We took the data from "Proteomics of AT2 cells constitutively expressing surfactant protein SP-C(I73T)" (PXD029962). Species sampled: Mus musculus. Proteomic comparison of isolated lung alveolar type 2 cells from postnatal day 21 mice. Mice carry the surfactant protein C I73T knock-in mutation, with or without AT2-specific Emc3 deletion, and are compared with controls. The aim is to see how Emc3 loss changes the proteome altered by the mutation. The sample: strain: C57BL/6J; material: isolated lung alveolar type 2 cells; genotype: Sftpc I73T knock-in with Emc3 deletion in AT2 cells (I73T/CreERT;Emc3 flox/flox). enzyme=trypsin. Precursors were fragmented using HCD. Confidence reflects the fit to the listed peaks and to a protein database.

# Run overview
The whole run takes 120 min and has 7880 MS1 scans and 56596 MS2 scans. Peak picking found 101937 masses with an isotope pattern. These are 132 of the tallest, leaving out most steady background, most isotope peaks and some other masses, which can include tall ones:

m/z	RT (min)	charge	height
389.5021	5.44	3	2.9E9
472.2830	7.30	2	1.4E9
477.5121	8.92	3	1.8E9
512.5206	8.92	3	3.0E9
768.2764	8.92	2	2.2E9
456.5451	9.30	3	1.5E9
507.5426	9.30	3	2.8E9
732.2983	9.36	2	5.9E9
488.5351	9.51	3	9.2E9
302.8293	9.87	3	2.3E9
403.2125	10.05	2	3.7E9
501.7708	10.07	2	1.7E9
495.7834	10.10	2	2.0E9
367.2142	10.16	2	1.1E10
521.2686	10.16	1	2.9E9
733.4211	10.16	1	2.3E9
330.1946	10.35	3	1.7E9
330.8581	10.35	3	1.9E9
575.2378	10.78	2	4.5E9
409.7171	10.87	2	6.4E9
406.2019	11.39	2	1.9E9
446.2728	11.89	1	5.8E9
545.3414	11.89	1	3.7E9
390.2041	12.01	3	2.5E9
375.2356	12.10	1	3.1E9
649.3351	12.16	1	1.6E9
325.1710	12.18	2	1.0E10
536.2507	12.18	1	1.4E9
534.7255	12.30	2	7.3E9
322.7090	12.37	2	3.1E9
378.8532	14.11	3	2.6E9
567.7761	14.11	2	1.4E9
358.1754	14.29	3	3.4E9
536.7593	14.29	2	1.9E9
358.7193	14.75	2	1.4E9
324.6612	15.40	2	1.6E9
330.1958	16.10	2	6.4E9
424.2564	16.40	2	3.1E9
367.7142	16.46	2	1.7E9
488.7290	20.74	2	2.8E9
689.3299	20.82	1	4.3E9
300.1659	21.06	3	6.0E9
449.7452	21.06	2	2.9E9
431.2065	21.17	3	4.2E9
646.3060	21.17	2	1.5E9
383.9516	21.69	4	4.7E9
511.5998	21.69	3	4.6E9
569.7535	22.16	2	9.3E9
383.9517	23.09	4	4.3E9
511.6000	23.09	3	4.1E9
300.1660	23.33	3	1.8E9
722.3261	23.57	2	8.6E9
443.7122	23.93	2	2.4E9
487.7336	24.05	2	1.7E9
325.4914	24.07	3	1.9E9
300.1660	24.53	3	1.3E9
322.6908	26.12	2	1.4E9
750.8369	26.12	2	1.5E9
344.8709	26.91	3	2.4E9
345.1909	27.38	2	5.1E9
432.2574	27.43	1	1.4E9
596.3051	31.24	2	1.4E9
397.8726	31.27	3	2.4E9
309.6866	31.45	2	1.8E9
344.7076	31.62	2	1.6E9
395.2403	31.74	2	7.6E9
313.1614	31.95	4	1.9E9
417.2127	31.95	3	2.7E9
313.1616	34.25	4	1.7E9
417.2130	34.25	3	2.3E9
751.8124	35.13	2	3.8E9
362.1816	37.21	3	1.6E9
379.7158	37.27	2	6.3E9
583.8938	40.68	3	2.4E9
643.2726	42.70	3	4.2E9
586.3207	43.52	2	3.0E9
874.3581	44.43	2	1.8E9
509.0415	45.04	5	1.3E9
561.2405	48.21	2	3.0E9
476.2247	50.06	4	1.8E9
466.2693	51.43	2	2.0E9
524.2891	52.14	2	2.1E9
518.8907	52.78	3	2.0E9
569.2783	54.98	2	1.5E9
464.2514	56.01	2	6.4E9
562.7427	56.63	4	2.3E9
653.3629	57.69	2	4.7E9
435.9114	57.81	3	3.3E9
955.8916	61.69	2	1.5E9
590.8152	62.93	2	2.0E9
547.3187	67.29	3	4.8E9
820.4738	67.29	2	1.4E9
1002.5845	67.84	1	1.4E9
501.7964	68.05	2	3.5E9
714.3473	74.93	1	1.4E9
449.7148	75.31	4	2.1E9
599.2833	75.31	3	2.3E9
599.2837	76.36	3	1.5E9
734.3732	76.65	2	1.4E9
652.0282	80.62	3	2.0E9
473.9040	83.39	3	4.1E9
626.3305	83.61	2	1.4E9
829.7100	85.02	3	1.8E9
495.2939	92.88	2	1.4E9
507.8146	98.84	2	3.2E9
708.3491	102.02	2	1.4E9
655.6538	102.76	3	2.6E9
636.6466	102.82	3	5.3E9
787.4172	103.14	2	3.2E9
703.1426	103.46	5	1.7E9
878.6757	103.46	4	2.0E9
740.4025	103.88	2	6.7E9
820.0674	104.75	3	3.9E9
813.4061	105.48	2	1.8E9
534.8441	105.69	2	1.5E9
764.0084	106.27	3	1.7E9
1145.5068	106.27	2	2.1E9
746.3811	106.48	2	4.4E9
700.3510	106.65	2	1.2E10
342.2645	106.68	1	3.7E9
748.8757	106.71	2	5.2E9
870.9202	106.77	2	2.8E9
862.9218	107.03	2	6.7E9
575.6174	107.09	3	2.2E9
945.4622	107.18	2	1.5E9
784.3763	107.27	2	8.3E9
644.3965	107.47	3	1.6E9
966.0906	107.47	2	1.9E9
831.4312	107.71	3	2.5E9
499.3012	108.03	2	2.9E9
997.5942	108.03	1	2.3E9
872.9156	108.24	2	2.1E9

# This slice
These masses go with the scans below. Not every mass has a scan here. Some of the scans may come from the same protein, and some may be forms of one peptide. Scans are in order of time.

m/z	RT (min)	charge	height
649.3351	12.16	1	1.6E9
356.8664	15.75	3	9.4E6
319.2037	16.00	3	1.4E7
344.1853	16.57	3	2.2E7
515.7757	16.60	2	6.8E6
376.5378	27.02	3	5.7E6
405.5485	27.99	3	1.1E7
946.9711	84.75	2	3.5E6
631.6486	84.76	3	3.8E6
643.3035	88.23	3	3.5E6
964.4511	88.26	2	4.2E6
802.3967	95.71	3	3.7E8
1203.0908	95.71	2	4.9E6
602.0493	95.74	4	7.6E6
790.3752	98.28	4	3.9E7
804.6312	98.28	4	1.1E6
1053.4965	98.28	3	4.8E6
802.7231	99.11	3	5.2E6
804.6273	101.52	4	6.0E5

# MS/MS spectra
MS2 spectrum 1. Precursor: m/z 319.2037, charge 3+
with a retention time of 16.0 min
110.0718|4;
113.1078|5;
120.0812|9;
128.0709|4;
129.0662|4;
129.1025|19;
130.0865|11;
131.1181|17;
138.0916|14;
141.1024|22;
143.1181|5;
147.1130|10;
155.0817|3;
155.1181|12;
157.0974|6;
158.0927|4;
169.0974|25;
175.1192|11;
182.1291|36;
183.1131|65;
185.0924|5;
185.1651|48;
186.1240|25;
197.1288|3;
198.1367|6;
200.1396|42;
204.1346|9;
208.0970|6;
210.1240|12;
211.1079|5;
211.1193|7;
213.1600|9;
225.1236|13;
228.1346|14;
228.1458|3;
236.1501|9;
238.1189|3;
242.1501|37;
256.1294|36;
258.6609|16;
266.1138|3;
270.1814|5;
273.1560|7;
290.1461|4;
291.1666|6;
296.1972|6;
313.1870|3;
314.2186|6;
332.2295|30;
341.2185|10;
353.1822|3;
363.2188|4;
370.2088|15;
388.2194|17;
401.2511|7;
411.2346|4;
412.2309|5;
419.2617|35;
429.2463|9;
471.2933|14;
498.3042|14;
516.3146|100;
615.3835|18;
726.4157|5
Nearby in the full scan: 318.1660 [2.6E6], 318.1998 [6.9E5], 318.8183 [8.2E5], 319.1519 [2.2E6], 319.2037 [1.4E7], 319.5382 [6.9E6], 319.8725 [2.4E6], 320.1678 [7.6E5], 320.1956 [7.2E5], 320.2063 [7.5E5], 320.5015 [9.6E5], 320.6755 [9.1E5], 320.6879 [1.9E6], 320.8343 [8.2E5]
Ions assigned: y1-H2O (129.10), y1-NH3 (130.09), y1 (147.11), a2 (185.17), b2 (213.16), y4^2 (258.66), y2-H2O (314.22), y2 (332.23), b3 (341.22), y6-H2O^2 (363.22), internal-PSK[+57.0215] (370.21), y3-H2O (401.25), y3 (419.26), y4-H2O (498.30), y4 (516.31), y5 (615.38), y6-NH3 (726.42)
Suggested sequence: VIQVPSK[+57.0215]K (favoured, 75%)

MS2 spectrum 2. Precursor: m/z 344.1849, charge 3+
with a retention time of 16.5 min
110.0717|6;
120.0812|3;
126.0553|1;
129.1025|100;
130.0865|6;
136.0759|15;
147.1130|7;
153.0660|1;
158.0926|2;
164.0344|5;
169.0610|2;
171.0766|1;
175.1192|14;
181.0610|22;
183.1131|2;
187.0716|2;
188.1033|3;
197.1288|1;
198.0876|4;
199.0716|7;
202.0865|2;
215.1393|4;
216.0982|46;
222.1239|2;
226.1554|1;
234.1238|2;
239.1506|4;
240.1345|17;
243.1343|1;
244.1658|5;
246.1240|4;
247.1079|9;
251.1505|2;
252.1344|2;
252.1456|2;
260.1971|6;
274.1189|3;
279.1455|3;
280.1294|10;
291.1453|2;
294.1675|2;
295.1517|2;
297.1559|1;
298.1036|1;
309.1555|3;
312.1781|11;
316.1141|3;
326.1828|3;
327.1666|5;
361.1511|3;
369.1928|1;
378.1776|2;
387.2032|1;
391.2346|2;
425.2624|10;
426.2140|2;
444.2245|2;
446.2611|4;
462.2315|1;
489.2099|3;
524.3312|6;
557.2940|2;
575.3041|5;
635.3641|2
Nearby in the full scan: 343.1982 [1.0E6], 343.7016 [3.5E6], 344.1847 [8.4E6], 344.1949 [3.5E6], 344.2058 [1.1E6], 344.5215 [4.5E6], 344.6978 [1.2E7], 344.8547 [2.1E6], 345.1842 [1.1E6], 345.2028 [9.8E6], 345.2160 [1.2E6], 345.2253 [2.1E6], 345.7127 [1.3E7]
Ions assigned: immonium H (110.07), immonium Y (136.08), y1-NH3 (158.09), y1 (175.12), b2-H2O (274.12), y2-H2O (294.17), y2-NH3 (295.15), y2 (312.18), b3-H2O (361.15), y3 (425.26), b4-H2O (489.21), y4 (524.33), y5-NH3 (635.36)
Suggested sequence: QYSQVIHR (secure, 98%)

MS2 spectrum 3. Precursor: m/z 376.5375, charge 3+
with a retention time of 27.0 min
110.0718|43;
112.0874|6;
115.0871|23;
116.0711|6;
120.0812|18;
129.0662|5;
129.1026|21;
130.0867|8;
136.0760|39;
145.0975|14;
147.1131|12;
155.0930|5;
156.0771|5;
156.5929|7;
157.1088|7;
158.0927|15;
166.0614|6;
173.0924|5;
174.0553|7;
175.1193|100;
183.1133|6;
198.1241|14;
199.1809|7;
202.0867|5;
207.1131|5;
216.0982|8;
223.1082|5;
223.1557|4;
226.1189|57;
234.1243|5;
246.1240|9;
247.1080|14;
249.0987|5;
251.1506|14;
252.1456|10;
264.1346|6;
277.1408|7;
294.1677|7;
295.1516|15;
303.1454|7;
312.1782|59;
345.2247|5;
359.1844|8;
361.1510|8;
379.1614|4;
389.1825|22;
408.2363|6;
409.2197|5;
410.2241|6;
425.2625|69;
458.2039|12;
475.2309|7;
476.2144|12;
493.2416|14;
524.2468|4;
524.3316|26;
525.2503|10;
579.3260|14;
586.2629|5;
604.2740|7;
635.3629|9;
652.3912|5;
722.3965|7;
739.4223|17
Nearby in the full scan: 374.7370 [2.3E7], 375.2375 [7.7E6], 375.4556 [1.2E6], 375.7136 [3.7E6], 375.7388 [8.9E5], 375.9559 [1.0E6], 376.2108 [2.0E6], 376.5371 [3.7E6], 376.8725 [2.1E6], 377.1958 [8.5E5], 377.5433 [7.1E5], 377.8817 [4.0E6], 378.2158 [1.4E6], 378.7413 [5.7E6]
Relative to scan 2, this peptide measures about 97.06 Da heavier. Shared peaks include scan 2's y1, y2, y3 and y4.
Ions assigned: immonium H (110.07), immonium R-NH3 (112.09), immonium Y (136.08), y2^2 (156.59), y1-H2O (157.11), y1-NH3 (158.09), y1 (175.12), a2 (198.12), internal-SQ (216.10), internal-IH-CO (223.16), b2 (226.12), internal-IH (251.15), y2-H2O (294.17), y2-NH3 (295.15), y2 (312.18), internal-QYS-H2O (361.15), internal-QYS (379.16), b3 (389.18), y3-NH3 (408.24), y3 (425.26), b4-H2O (458.20), b4 (476.21), y4 (524.33), b5-H2O (586.26), b5 (604.27), y5-NH3 (635.36), y5 (652.39), y6-NH3 (722.40), y6 (739.42)
Suggested sequence: PQYSQVIHR (secure, 99%)

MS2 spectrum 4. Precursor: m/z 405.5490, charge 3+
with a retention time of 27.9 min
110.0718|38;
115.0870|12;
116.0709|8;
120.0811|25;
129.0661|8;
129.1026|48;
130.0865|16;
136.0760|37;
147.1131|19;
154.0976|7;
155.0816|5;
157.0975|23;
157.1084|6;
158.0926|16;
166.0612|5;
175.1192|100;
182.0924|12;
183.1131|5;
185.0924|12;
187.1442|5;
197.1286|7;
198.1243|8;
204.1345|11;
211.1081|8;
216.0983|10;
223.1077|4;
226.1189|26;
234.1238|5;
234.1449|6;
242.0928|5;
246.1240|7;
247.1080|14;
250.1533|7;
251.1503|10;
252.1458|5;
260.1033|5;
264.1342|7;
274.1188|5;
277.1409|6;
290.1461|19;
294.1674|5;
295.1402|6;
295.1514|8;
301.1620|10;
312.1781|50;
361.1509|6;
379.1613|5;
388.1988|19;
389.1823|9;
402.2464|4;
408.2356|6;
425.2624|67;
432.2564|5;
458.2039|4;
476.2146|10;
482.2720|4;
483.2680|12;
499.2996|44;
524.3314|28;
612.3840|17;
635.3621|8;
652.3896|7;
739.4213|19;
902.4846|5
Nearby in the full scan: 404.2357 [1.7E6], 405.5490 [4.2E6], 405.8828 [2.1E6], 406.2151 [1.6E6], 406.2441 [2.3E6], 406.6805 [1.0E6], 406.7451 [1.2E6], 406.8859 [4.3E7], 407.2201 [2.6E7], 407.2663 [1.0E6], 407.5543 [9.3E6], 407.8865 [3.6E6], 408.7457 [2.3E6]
Compared with scan 3, this peptide measures about 87.03 Da heavier. Shared peaks include scan 3's y1, y2, y3, y4, y5 and y6. Shifted by that mass: that scan's b3 to 476.21 (b4 here).
Ions assigned: immonium H (110.07), immonium Y (136.08), a2 (157.10), y1-H2O (157.11), y1-NH3 (158.09), y1 (175.12), b2 (185.09), internal-PQ-CO (198.12), internal-SQ (216.10), internal-PQ (226.12), internal-IH (251.15), y2-H2O (294.17), b3-H2O (295.14), y2-NH3 (295.15), y2 (312.18), internal-QYS-H2O (361.15), internal-QYS (379.16), internal-PQY (389.18), y3-NH3 (408.24), y3 (425.26), b4-H2O (458.20), b4 (476.21), y4 (524.33), y5-NH3 (635.36), y5 (652.39), y6 (739.42), y7 (902.48)
Suggested sequence: SPQYSQVIHR (secure, 99%)

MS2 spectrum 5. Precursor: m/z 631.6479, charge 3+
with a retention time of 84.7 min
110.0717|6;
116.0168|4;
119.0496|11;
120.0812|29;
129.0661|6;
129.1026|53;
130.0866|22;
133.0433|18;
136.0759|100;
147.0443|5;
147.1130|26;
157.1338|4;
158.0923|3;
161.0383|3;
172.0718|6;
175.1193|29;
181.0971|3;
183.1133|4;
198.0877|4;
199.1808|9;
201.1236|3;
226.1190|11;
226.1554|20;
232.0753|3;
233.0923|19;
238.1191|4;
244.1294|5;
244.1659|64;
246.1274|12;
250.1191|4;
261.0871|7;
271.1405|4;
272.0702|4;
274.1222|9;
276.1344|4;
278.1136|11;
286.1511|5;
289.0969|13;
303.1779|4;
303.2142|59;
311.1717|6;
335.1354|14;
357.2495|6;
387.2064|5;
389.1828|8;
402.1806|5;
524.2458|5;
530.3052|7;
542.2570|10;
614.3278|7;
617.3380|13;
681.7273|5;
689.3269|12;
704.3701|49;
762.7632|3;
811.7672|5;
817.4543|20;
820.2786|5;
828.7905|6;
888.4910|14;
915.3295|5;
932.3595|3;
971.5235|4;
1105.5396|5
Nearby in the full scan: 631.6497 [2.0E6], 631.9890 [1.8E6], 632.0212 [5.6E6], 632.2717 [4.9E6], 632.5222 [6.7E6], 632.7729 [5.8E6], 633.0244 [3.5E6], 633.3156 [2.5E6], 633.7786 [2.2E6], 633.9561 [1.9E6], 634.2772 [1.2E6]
Ions assigned: immonium F (120.08), immonium C(cam) (133.04), y1-NH3 (158.09), y1 (175.12), b3-H2O (238.12), y2-NH3 (286.15), internal-GC[+57.0215]A (289.10), y2 (303.18), internal-GC[+57.0215]AL (402.18), b6-H2O (524.25), y4 (530.31), b6 (542.26), y5 (617.34), b7 (689.33), y6 (704.37), y7 (817.45), y8 (888.49), y10 (1105.54)
Suggested sequence: PSATQGFVGC[+57.0215]ALSSNIQR (secure, 99%)

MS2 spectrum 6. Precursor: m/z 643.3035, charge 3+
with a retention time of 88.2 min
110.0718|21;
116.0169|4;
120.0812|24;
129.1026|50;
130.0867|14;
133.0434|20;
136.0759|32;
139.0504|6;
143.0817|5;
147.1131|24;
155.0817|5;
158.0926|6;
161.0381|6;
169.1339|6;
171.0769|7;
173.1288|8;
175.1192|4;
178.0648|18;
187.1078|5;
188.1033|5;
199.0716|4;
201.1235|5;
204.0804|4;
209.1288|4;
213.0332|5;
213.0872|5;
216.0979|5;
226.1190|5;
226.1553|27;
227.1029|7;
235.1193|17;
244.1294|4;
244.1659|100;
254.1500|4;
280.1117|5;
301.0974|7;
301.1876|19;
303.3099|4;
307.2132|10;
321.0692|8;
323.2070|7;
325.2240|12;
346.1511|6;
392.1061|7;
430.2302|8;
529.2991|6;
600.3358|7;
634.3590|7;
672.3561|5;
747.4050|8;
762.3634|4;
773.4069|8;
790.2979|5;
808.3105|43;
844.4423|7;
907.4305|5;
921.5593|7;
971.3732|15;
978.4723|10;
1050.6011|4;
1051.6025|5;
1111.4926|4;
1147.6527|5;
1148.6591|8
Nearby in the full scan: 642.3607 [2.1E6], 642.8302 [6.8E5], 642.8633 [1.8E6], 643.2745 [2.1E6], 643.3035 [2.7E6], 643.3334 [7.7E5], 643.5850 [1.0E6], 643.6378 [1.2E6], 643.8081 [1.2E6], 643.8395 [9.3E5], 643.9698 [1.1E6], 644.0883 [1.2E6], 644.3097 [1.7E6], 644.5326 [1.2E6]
Ions assigned: y1-H2O (129.10), y1-NH3 (130.09), immonium Y (136.08), y1 (147.11), a2 (188.10), b2-NH3 (199.07), b2 (216.10), y2-H2O (226.16), y2 (244.17), y6 (672.36), y7 (773.41), b8-H2O (790.30), b8 (808.31), y8 (844.44), y17^2 (907.43), b9 (971.37)
Suggested sequence: NTGTEAPDYLATVDVDPK, carrying a sodium ion in place of a proton (+21.982 Da) at an undetermined site (probable, 90%)

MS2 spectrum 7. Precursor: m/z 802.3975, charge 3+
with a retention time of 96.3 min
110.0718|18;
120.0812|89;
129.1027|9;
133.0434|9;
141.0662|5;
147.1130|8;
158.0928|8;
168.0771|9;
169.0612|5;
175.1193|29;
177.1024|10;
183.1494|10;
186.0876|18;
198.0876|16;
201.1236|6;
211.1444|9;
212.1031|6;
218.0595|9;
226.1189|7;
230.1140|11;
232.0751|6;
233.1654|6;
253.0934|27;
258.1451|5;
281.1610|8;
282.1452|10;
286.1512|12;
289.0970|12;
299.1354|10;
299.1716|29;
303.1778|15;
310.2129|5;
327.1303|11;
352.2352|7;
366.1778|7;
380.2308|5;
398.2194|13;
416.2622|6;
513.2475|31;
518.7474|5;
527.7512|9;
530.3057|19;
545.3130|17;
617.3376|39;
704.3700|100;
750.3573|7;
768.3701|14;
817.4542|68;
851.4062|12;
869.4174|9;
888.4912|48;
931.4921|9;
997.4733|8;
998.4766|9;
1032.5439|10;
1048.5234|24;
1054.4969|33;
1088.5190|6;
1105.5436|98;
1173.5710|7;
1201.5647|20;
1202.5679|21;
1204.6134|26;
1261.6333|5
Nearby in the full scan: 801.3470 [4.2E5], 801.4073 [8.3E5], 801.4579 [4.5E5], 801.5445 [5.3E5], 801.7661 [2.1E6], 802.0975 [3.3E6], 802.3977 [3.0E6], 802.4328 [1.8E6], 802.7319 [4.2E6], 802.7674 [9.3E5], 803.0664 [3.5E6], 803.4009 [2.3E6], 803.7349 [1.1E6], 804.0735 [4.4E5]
Against scan 5, the neutral mass is about 512.25 Da heavier. The peaks in common include that scan's y1, y2, y4, y5, y6, y7, y8 and y10. Moved by the same mass: that scan's b6 to 1054.50 (b10 here), b7 to 1201.56 (b11 here).
Ions assigned: immonium H (110.07), immonium F (120.08), immonium C(cam) (133.04), y1-NH3 (158.09), y1 (175.12), internal-QG (186.09), internal-LS (201.12), internal-TQ-H2O (212.10), internal-GC[+57.0215] (218.06), internal-TQ (230.11), internal-C[+57.0215]A (232.08), a2 (233.17), internal-HD (253.09), y2-NH3 (286.15), internal-GC[+57.0215]A (289.10), y2 (303.18), internal-LHD (366.18), b3 (398.22), y3 (416.26), b4 (513.25), b10-H2O^2 (518.75), b10^2 (527.75), y4 (530.31), y5 (617.34), y6 (704.37), b7-H2O (750.36), b7 (768.37), y7 (817.45), b16^2 (851.41), b8 (869.42), y8 (888.49), b9 (997.47), b9 13C (998.48), y9 (1048.52), b10 (1054.50), y10-NH3 (1088.52), y10 (1105.54), a11 (1173.57), b11 (1201.56), b11 13C (1202.57), y11 (1204.61)
Suggested sequence: FLHDPSATQGFVGC[+57.0215]ALSSNIQR (secure, 99%)

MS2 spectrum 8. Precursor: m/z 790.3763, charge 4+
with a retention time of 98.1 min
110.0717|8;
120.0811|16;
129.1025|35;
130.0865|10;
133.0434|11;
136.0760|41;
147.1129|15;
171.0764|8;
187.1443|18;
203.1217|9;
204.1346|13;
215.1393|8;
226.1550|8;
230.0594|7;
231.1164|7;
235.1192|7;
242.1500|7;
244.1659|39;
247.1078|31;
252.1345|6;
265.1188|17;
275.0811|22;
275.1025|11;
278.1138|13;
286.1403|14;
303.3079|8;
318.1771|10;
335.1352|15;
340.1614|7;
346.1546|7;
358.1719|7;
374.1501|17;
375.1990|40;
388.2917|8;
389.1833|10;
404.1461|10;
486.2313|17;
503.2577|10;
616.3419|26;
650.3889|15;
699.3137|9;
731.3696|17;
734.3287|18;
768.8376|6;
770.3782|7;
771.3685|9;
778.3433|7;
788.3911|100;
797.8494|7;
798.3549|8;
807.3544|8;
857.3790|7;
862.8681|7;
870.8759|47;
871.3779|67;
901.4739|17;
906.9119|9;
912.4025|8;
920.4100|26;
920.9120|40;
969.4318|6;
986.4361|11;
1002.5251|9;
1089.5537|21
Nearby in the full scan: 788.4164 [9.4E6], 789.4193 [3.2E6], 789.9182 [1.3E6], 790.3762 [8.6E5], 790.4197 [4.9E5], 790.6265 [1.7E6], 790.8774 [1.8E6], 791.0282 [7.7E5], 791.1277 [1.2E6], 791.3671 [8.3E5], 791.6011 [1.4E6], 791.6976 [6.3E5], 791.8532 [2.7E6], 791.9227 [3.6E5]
Ions assigned: immonium H (110.07), y1-H2O (129.10), y1-NH3 (130.09), a1 (133.04), y1 (147.11), internal-TL-CO (187.14), internal-VM-CO (203.12), y2 (204.13), internal-TL (215.14), internal-VM (231.12), internal-LQ (242.15), y5^2 (252.13), b2 (275.08), internal-GEV (286.14), y3 (318.18), a3 (346.15), y4-NH3 (358.17), b3 (374.15), y4 (375.20), y5-NH3 (486.23), y5 (503.26), y6 (616.34), y7 (731.37), b13^2 (734.33), b14-H2O^2 (768.84), y8-H2O (770.38), y8-NH3 (771.37), y8 (788.39), b7 (798.35), b16^2 (870.88), b16^2 13C (871.38), y9 (901.47), b17^2 (920.41), b17^2 13C (920.91), b9 (986.44), y10 (1002.53), y11 (1089.55)
Suggested sequence: C[+57.0215]NVSSLHTSHC[+57.0215]LASGEVMVSTLGDLQGNGK (secure, 99%)

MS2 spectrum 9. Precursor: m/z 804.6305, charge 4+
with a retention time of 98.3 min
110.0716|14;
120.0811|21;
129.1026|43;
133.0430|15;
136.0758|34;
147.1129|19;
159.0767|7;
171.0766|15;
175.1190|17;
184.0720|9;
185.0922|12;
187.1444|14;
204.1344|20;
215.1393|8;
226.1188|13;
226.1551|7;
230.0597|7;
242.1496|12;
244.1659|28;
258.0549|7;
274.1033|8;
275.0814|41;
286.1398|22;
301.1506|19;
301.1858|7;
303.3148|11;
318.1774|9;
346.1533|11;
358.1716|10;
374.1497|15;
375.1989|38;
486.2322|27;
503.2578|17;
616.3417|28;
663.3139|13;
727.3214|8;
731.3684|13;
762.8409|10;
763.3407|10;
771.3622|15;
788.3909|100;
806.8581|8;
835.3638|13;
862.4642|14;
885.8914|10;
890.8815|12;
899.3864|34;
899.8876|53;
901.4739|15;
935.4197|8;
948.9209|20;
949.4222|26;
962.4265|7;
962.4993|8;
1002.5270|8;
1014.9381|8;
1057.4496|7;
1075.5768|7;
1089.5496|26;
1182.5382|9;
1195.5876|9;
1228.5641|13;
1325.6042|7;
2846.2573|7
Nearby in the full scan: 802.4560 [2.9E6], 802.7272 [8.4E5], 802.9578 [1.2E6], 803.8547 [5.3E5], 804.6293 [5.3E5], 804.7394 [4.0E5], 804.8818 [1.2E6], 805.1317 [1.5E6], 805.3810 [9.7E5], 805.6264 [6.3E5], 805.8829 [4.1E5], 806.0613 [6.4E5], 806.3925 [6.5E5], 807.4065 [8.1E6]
Ions assigned: immonium H (110.07), y1-H2O (129.10), a1 (133.04), y1 (147.11), internal-AS (159.08), internal-TL-CO (187.14), y2 (204.13), internal-TL (215.14), internal-LQ (242.15), b2-NH3 (258.05), internal-SGE (274.10), b2 (275.08), internal-GEV (286.14), y3-NH3 (301.15), y3 (318.18), a3 (346.15), y4-NH3 (358.17), b3 (374.15), y4 (375.20), y5-NH3 (486.23), y5 (503.26), y6 (616.34), b12^2 (727.32), y7 (731.37), b13^2 (762.84), b13^2 13C (763.34), y8-NH3 (771.36), y8 (788.39), b16-NH3^2 (890.88), y9 (901.47), b17^2 (948.92), b17^2 13C (949.42), y10 (1002.53), y11 (1089.55)
Suggested sequence: C[+57.0215]NVSSLHTSH[+57.0215]C[+57.0215]LASGEVMVSTLGDLQGNGK (outside chance, 35%); or C[+57.0215]NVSSLH[+57.0215]TSHC[+57.0215]LASGEVMVSTLGDLQGNGK (outside chance, 35%)
Same sequence; the site is what is uncertain.

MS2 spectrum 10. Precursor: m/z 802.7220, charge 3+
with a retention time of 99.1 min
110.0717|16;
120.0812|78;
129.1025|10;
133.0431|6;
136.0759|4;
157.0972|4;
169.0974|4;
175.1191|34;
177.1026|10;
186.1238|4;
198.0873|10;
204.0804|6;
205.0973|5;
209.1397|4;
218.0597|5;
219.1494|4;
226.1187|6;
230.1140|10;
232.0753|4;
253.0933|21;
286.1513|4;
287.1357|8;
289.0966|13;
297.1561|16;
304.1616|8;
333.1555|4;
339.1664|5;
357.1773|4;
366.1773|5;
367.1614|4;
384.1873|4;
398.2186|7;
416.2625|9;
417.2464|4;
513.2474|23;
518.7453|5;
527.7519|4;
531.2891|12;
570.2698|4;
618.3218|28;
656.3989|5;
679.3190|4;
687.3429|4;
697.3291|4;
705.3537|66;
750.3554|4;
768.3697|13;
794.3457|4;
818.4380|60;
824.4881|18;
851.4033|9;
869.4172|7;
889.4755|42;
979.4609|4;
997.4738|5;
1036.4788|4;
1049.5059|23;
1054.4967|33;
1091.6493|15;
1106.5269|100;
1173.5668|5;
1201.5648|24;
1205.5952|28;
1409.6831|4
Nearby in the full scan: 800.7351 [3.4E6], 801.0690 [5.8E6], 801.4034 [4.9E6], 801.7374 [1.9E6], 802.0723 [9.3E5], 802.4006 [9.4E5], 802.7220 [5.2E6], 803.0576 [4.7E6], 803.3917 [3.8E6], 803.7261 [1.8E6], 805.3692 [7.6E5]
Relative to scan 7, the neutral mass is about 0.97 Da heavier. Recurring here: that scan's b7, b8, b9, b10, b10^2, b11, b16^2 and y1. Moved by the same mass: that scan's y3 to 417.25, y4 to 531.29, y5 to 618.32, y6 to 705.35, y7 to 818.44.
Ions assigned: immonium H (110.07), immonium F (120.08), internal-VG-CO (129.10), immonium C(cam) (133.04), internal-VG (157.10), y1 (175.12), internal-GF-CO (177.10), internal-C[+57.0215]A-CO (204.08), internal-GF (205.10), internal-GC[+57.0215] (218.06), internal-TQ (230.11), internal-C[+57.0215]A (232.08), internal-HD (253.09), y2-H2O (286.15), y2-NH3 (287.14), internal-GC[+57.0215]A (289.10), y2 (304.16), internal-QGF (333.16), internal-NIQ[+0.9840] (357.18), internal-LHD (366.18), b3 (398.22), y3 (417.25), b4 (513.25), b10-H2O^2 (518.75), b10^2 (527.75), y4 (531.29), y5 (618.32), y6-H2O (687.34), b6 (697.33), y6 (705.35), b7-H2O (750.36), b7 (768.37), y7 (818.44), b16^2 (851.40), b8 (869.42), y8 (889.48), b9-H2O (979.46), b9 (997.47), b10-H2O (1036.48), y9 (1049.51), b10 (1054.50), y10 (1106.53), a11 (1173.57), b11 (1201.56), y11 (1205.60), y13 (1409.68)
Suggested sequence: FLHDPSATQGFVGC[+57.0215]ALSSNIQ[+0.9840]R (favoured, 80%); or FLHDPSATQGFVGC[+57.0215]ALSSN[+0.9840]IQR (outside chance, 20%)
Same sequence; the site is what is uncertain.

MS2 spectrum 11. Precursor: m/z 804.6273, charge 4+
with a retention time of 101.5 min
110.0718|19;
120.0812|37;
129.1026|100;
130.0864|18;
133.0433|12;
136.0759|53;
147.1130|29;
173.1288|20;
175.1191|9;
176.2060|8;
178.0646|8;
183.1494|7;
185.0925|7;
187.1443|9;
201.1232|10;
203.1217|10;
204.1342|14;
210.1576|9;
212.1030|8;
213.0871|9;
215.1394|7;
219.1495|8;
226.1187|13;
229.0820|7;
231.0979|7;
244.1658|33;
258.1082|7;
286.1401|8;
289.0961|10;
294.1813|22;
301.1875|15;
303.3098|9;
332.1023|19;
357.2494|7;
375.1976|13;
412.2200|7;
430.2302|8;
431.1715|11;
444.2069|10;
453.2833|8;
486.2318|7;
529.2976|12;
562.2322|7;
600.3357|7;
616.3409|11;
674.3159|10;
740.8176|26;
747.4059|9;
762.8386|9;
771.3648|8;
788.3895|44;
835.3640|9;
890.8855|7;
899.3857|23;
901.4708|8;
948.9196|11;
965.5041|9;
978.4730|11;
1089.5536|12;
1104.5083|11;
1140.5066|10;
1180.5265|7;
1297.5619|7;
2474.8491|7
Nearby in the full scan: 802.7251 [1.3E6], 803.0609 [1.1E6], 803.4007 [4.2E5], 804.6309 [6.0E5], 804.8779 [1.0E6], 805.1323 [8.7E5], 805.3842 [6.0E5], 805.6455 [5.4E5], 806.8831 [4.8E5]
Ions assigned: immonium H (110.07), y1-H2O (129.10), y1-NH3 (130.09), immonium C(cam) (133.04), y1 (147.11), y2 (204.13), internal-GEV (286.14), b2 (332.10), y4 (375.20), b3 (431.17), y5-NH3 (486.23), y6 (616.34), b13^2 (762.84), y8-NH3 (771.36), y8 (788.39), b16^2 (899.39), y9 (901.47), b17^2 (948.92), y11 (1089.55), b10 (1180.53)
Suggested sequence: [+57.0215]-C[+57.0215]NVSSLHTSHC[+57.0215]LASGEVMVSTLGDLQGNGK (outside chance, 35%)

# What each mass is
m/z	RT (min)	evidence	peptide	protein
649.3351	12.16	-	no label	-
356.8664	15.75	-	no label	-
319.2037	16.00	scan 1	VIQVPSK[+57.0215]K (uncertain)	Selenbp1 (or a close relative), if the peptide is right
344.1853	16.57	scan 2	QYSQVIHR	Selenbp1 (or a close relative)
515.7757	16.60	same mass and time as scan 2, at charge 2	QYSQVIHR	Selenbp1 (or a close relative)
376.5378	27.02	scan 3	PQYSQVIHR	Selenbp1 (or a close relative)
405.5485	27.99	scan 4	SPQYSQVIHR	Selenbp1 (or a close relative)
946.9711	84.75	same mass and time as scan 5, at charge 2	PSATQGFVGC[+57.0215]ALSSNIQR	Selenbp1 (or a close relative)
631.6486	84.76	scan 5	PSATQGFVGC[+57.0215]ALSSNIQR	Selenbp1 (or a close relative)
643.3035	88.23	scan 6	NTGTEAPDYLATVDVDPK and a sodium ion in place of a proton (+21.982 Da), position not fixed by the fragments	Selenbp1 (or a close relative)
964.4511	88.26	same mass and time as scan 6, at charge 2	NTGTEAPDYLATVDVDPK + a sodium ion in place of a proton (+21.982 Da) (site open)	Selenbp1 (or a close relative)
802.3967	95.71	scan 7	FLHDPSATQGFVGC[+57.0215]ALSSNIQR	Selenbp1 (or a close relative)
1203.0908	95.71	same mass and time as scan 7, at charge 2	FLHDPSATQGFVGC[+57.0215]ALSSNIQR	Selenbp1 (or a close relative)
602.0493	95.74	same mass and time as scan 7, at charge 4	FLHDPSATQGFVGC[+57.0215]ALSSNIQR	Selenbp1 (or a close relative)
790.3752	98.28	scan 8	C[+57.0215]NVSSLHTSHC[+57.0215]LASGEVMVSTLGDLQGNGK	Selenbp1
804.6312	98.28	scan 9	C[+57.0215]NVSSLHTSH[+57.0215]C[+57.0215]LASGEVMVSTLGDLQGNGK (only a guess)	Selenbp1, if the peptide is right
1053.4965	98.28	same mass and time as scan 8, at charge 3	C[+57.0215]NVSSLHTSHC[+57.0215]LASGEVMVSTLGDLQGNGK	Selenbp1
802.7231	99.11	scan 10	FLHDPSATQGFVGC[+57.0215]ALSSNIQ[+0.9840]R (site uncertain)	Selenbp1 (or a close relative)
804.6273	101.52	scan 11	[+57.0215]-C[+57.0215]NVSSLHTSHC[+57.0215]LASGEVMVSTLGDLQGNGK (only a guess)	Selenbp1, if the peptide is right

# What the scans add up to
- Scans 2, 3, 4, 5, 6, 7, 8 and 10: 7 peptides of Methanethiol oxidase (Selenbp1, P17563). These scans cover residues 35-62, 131-160 and 255-276 of its 472 residues. 6 of the peptides could also come from a close relative. Scans 1, 9 and 11 may belong here too.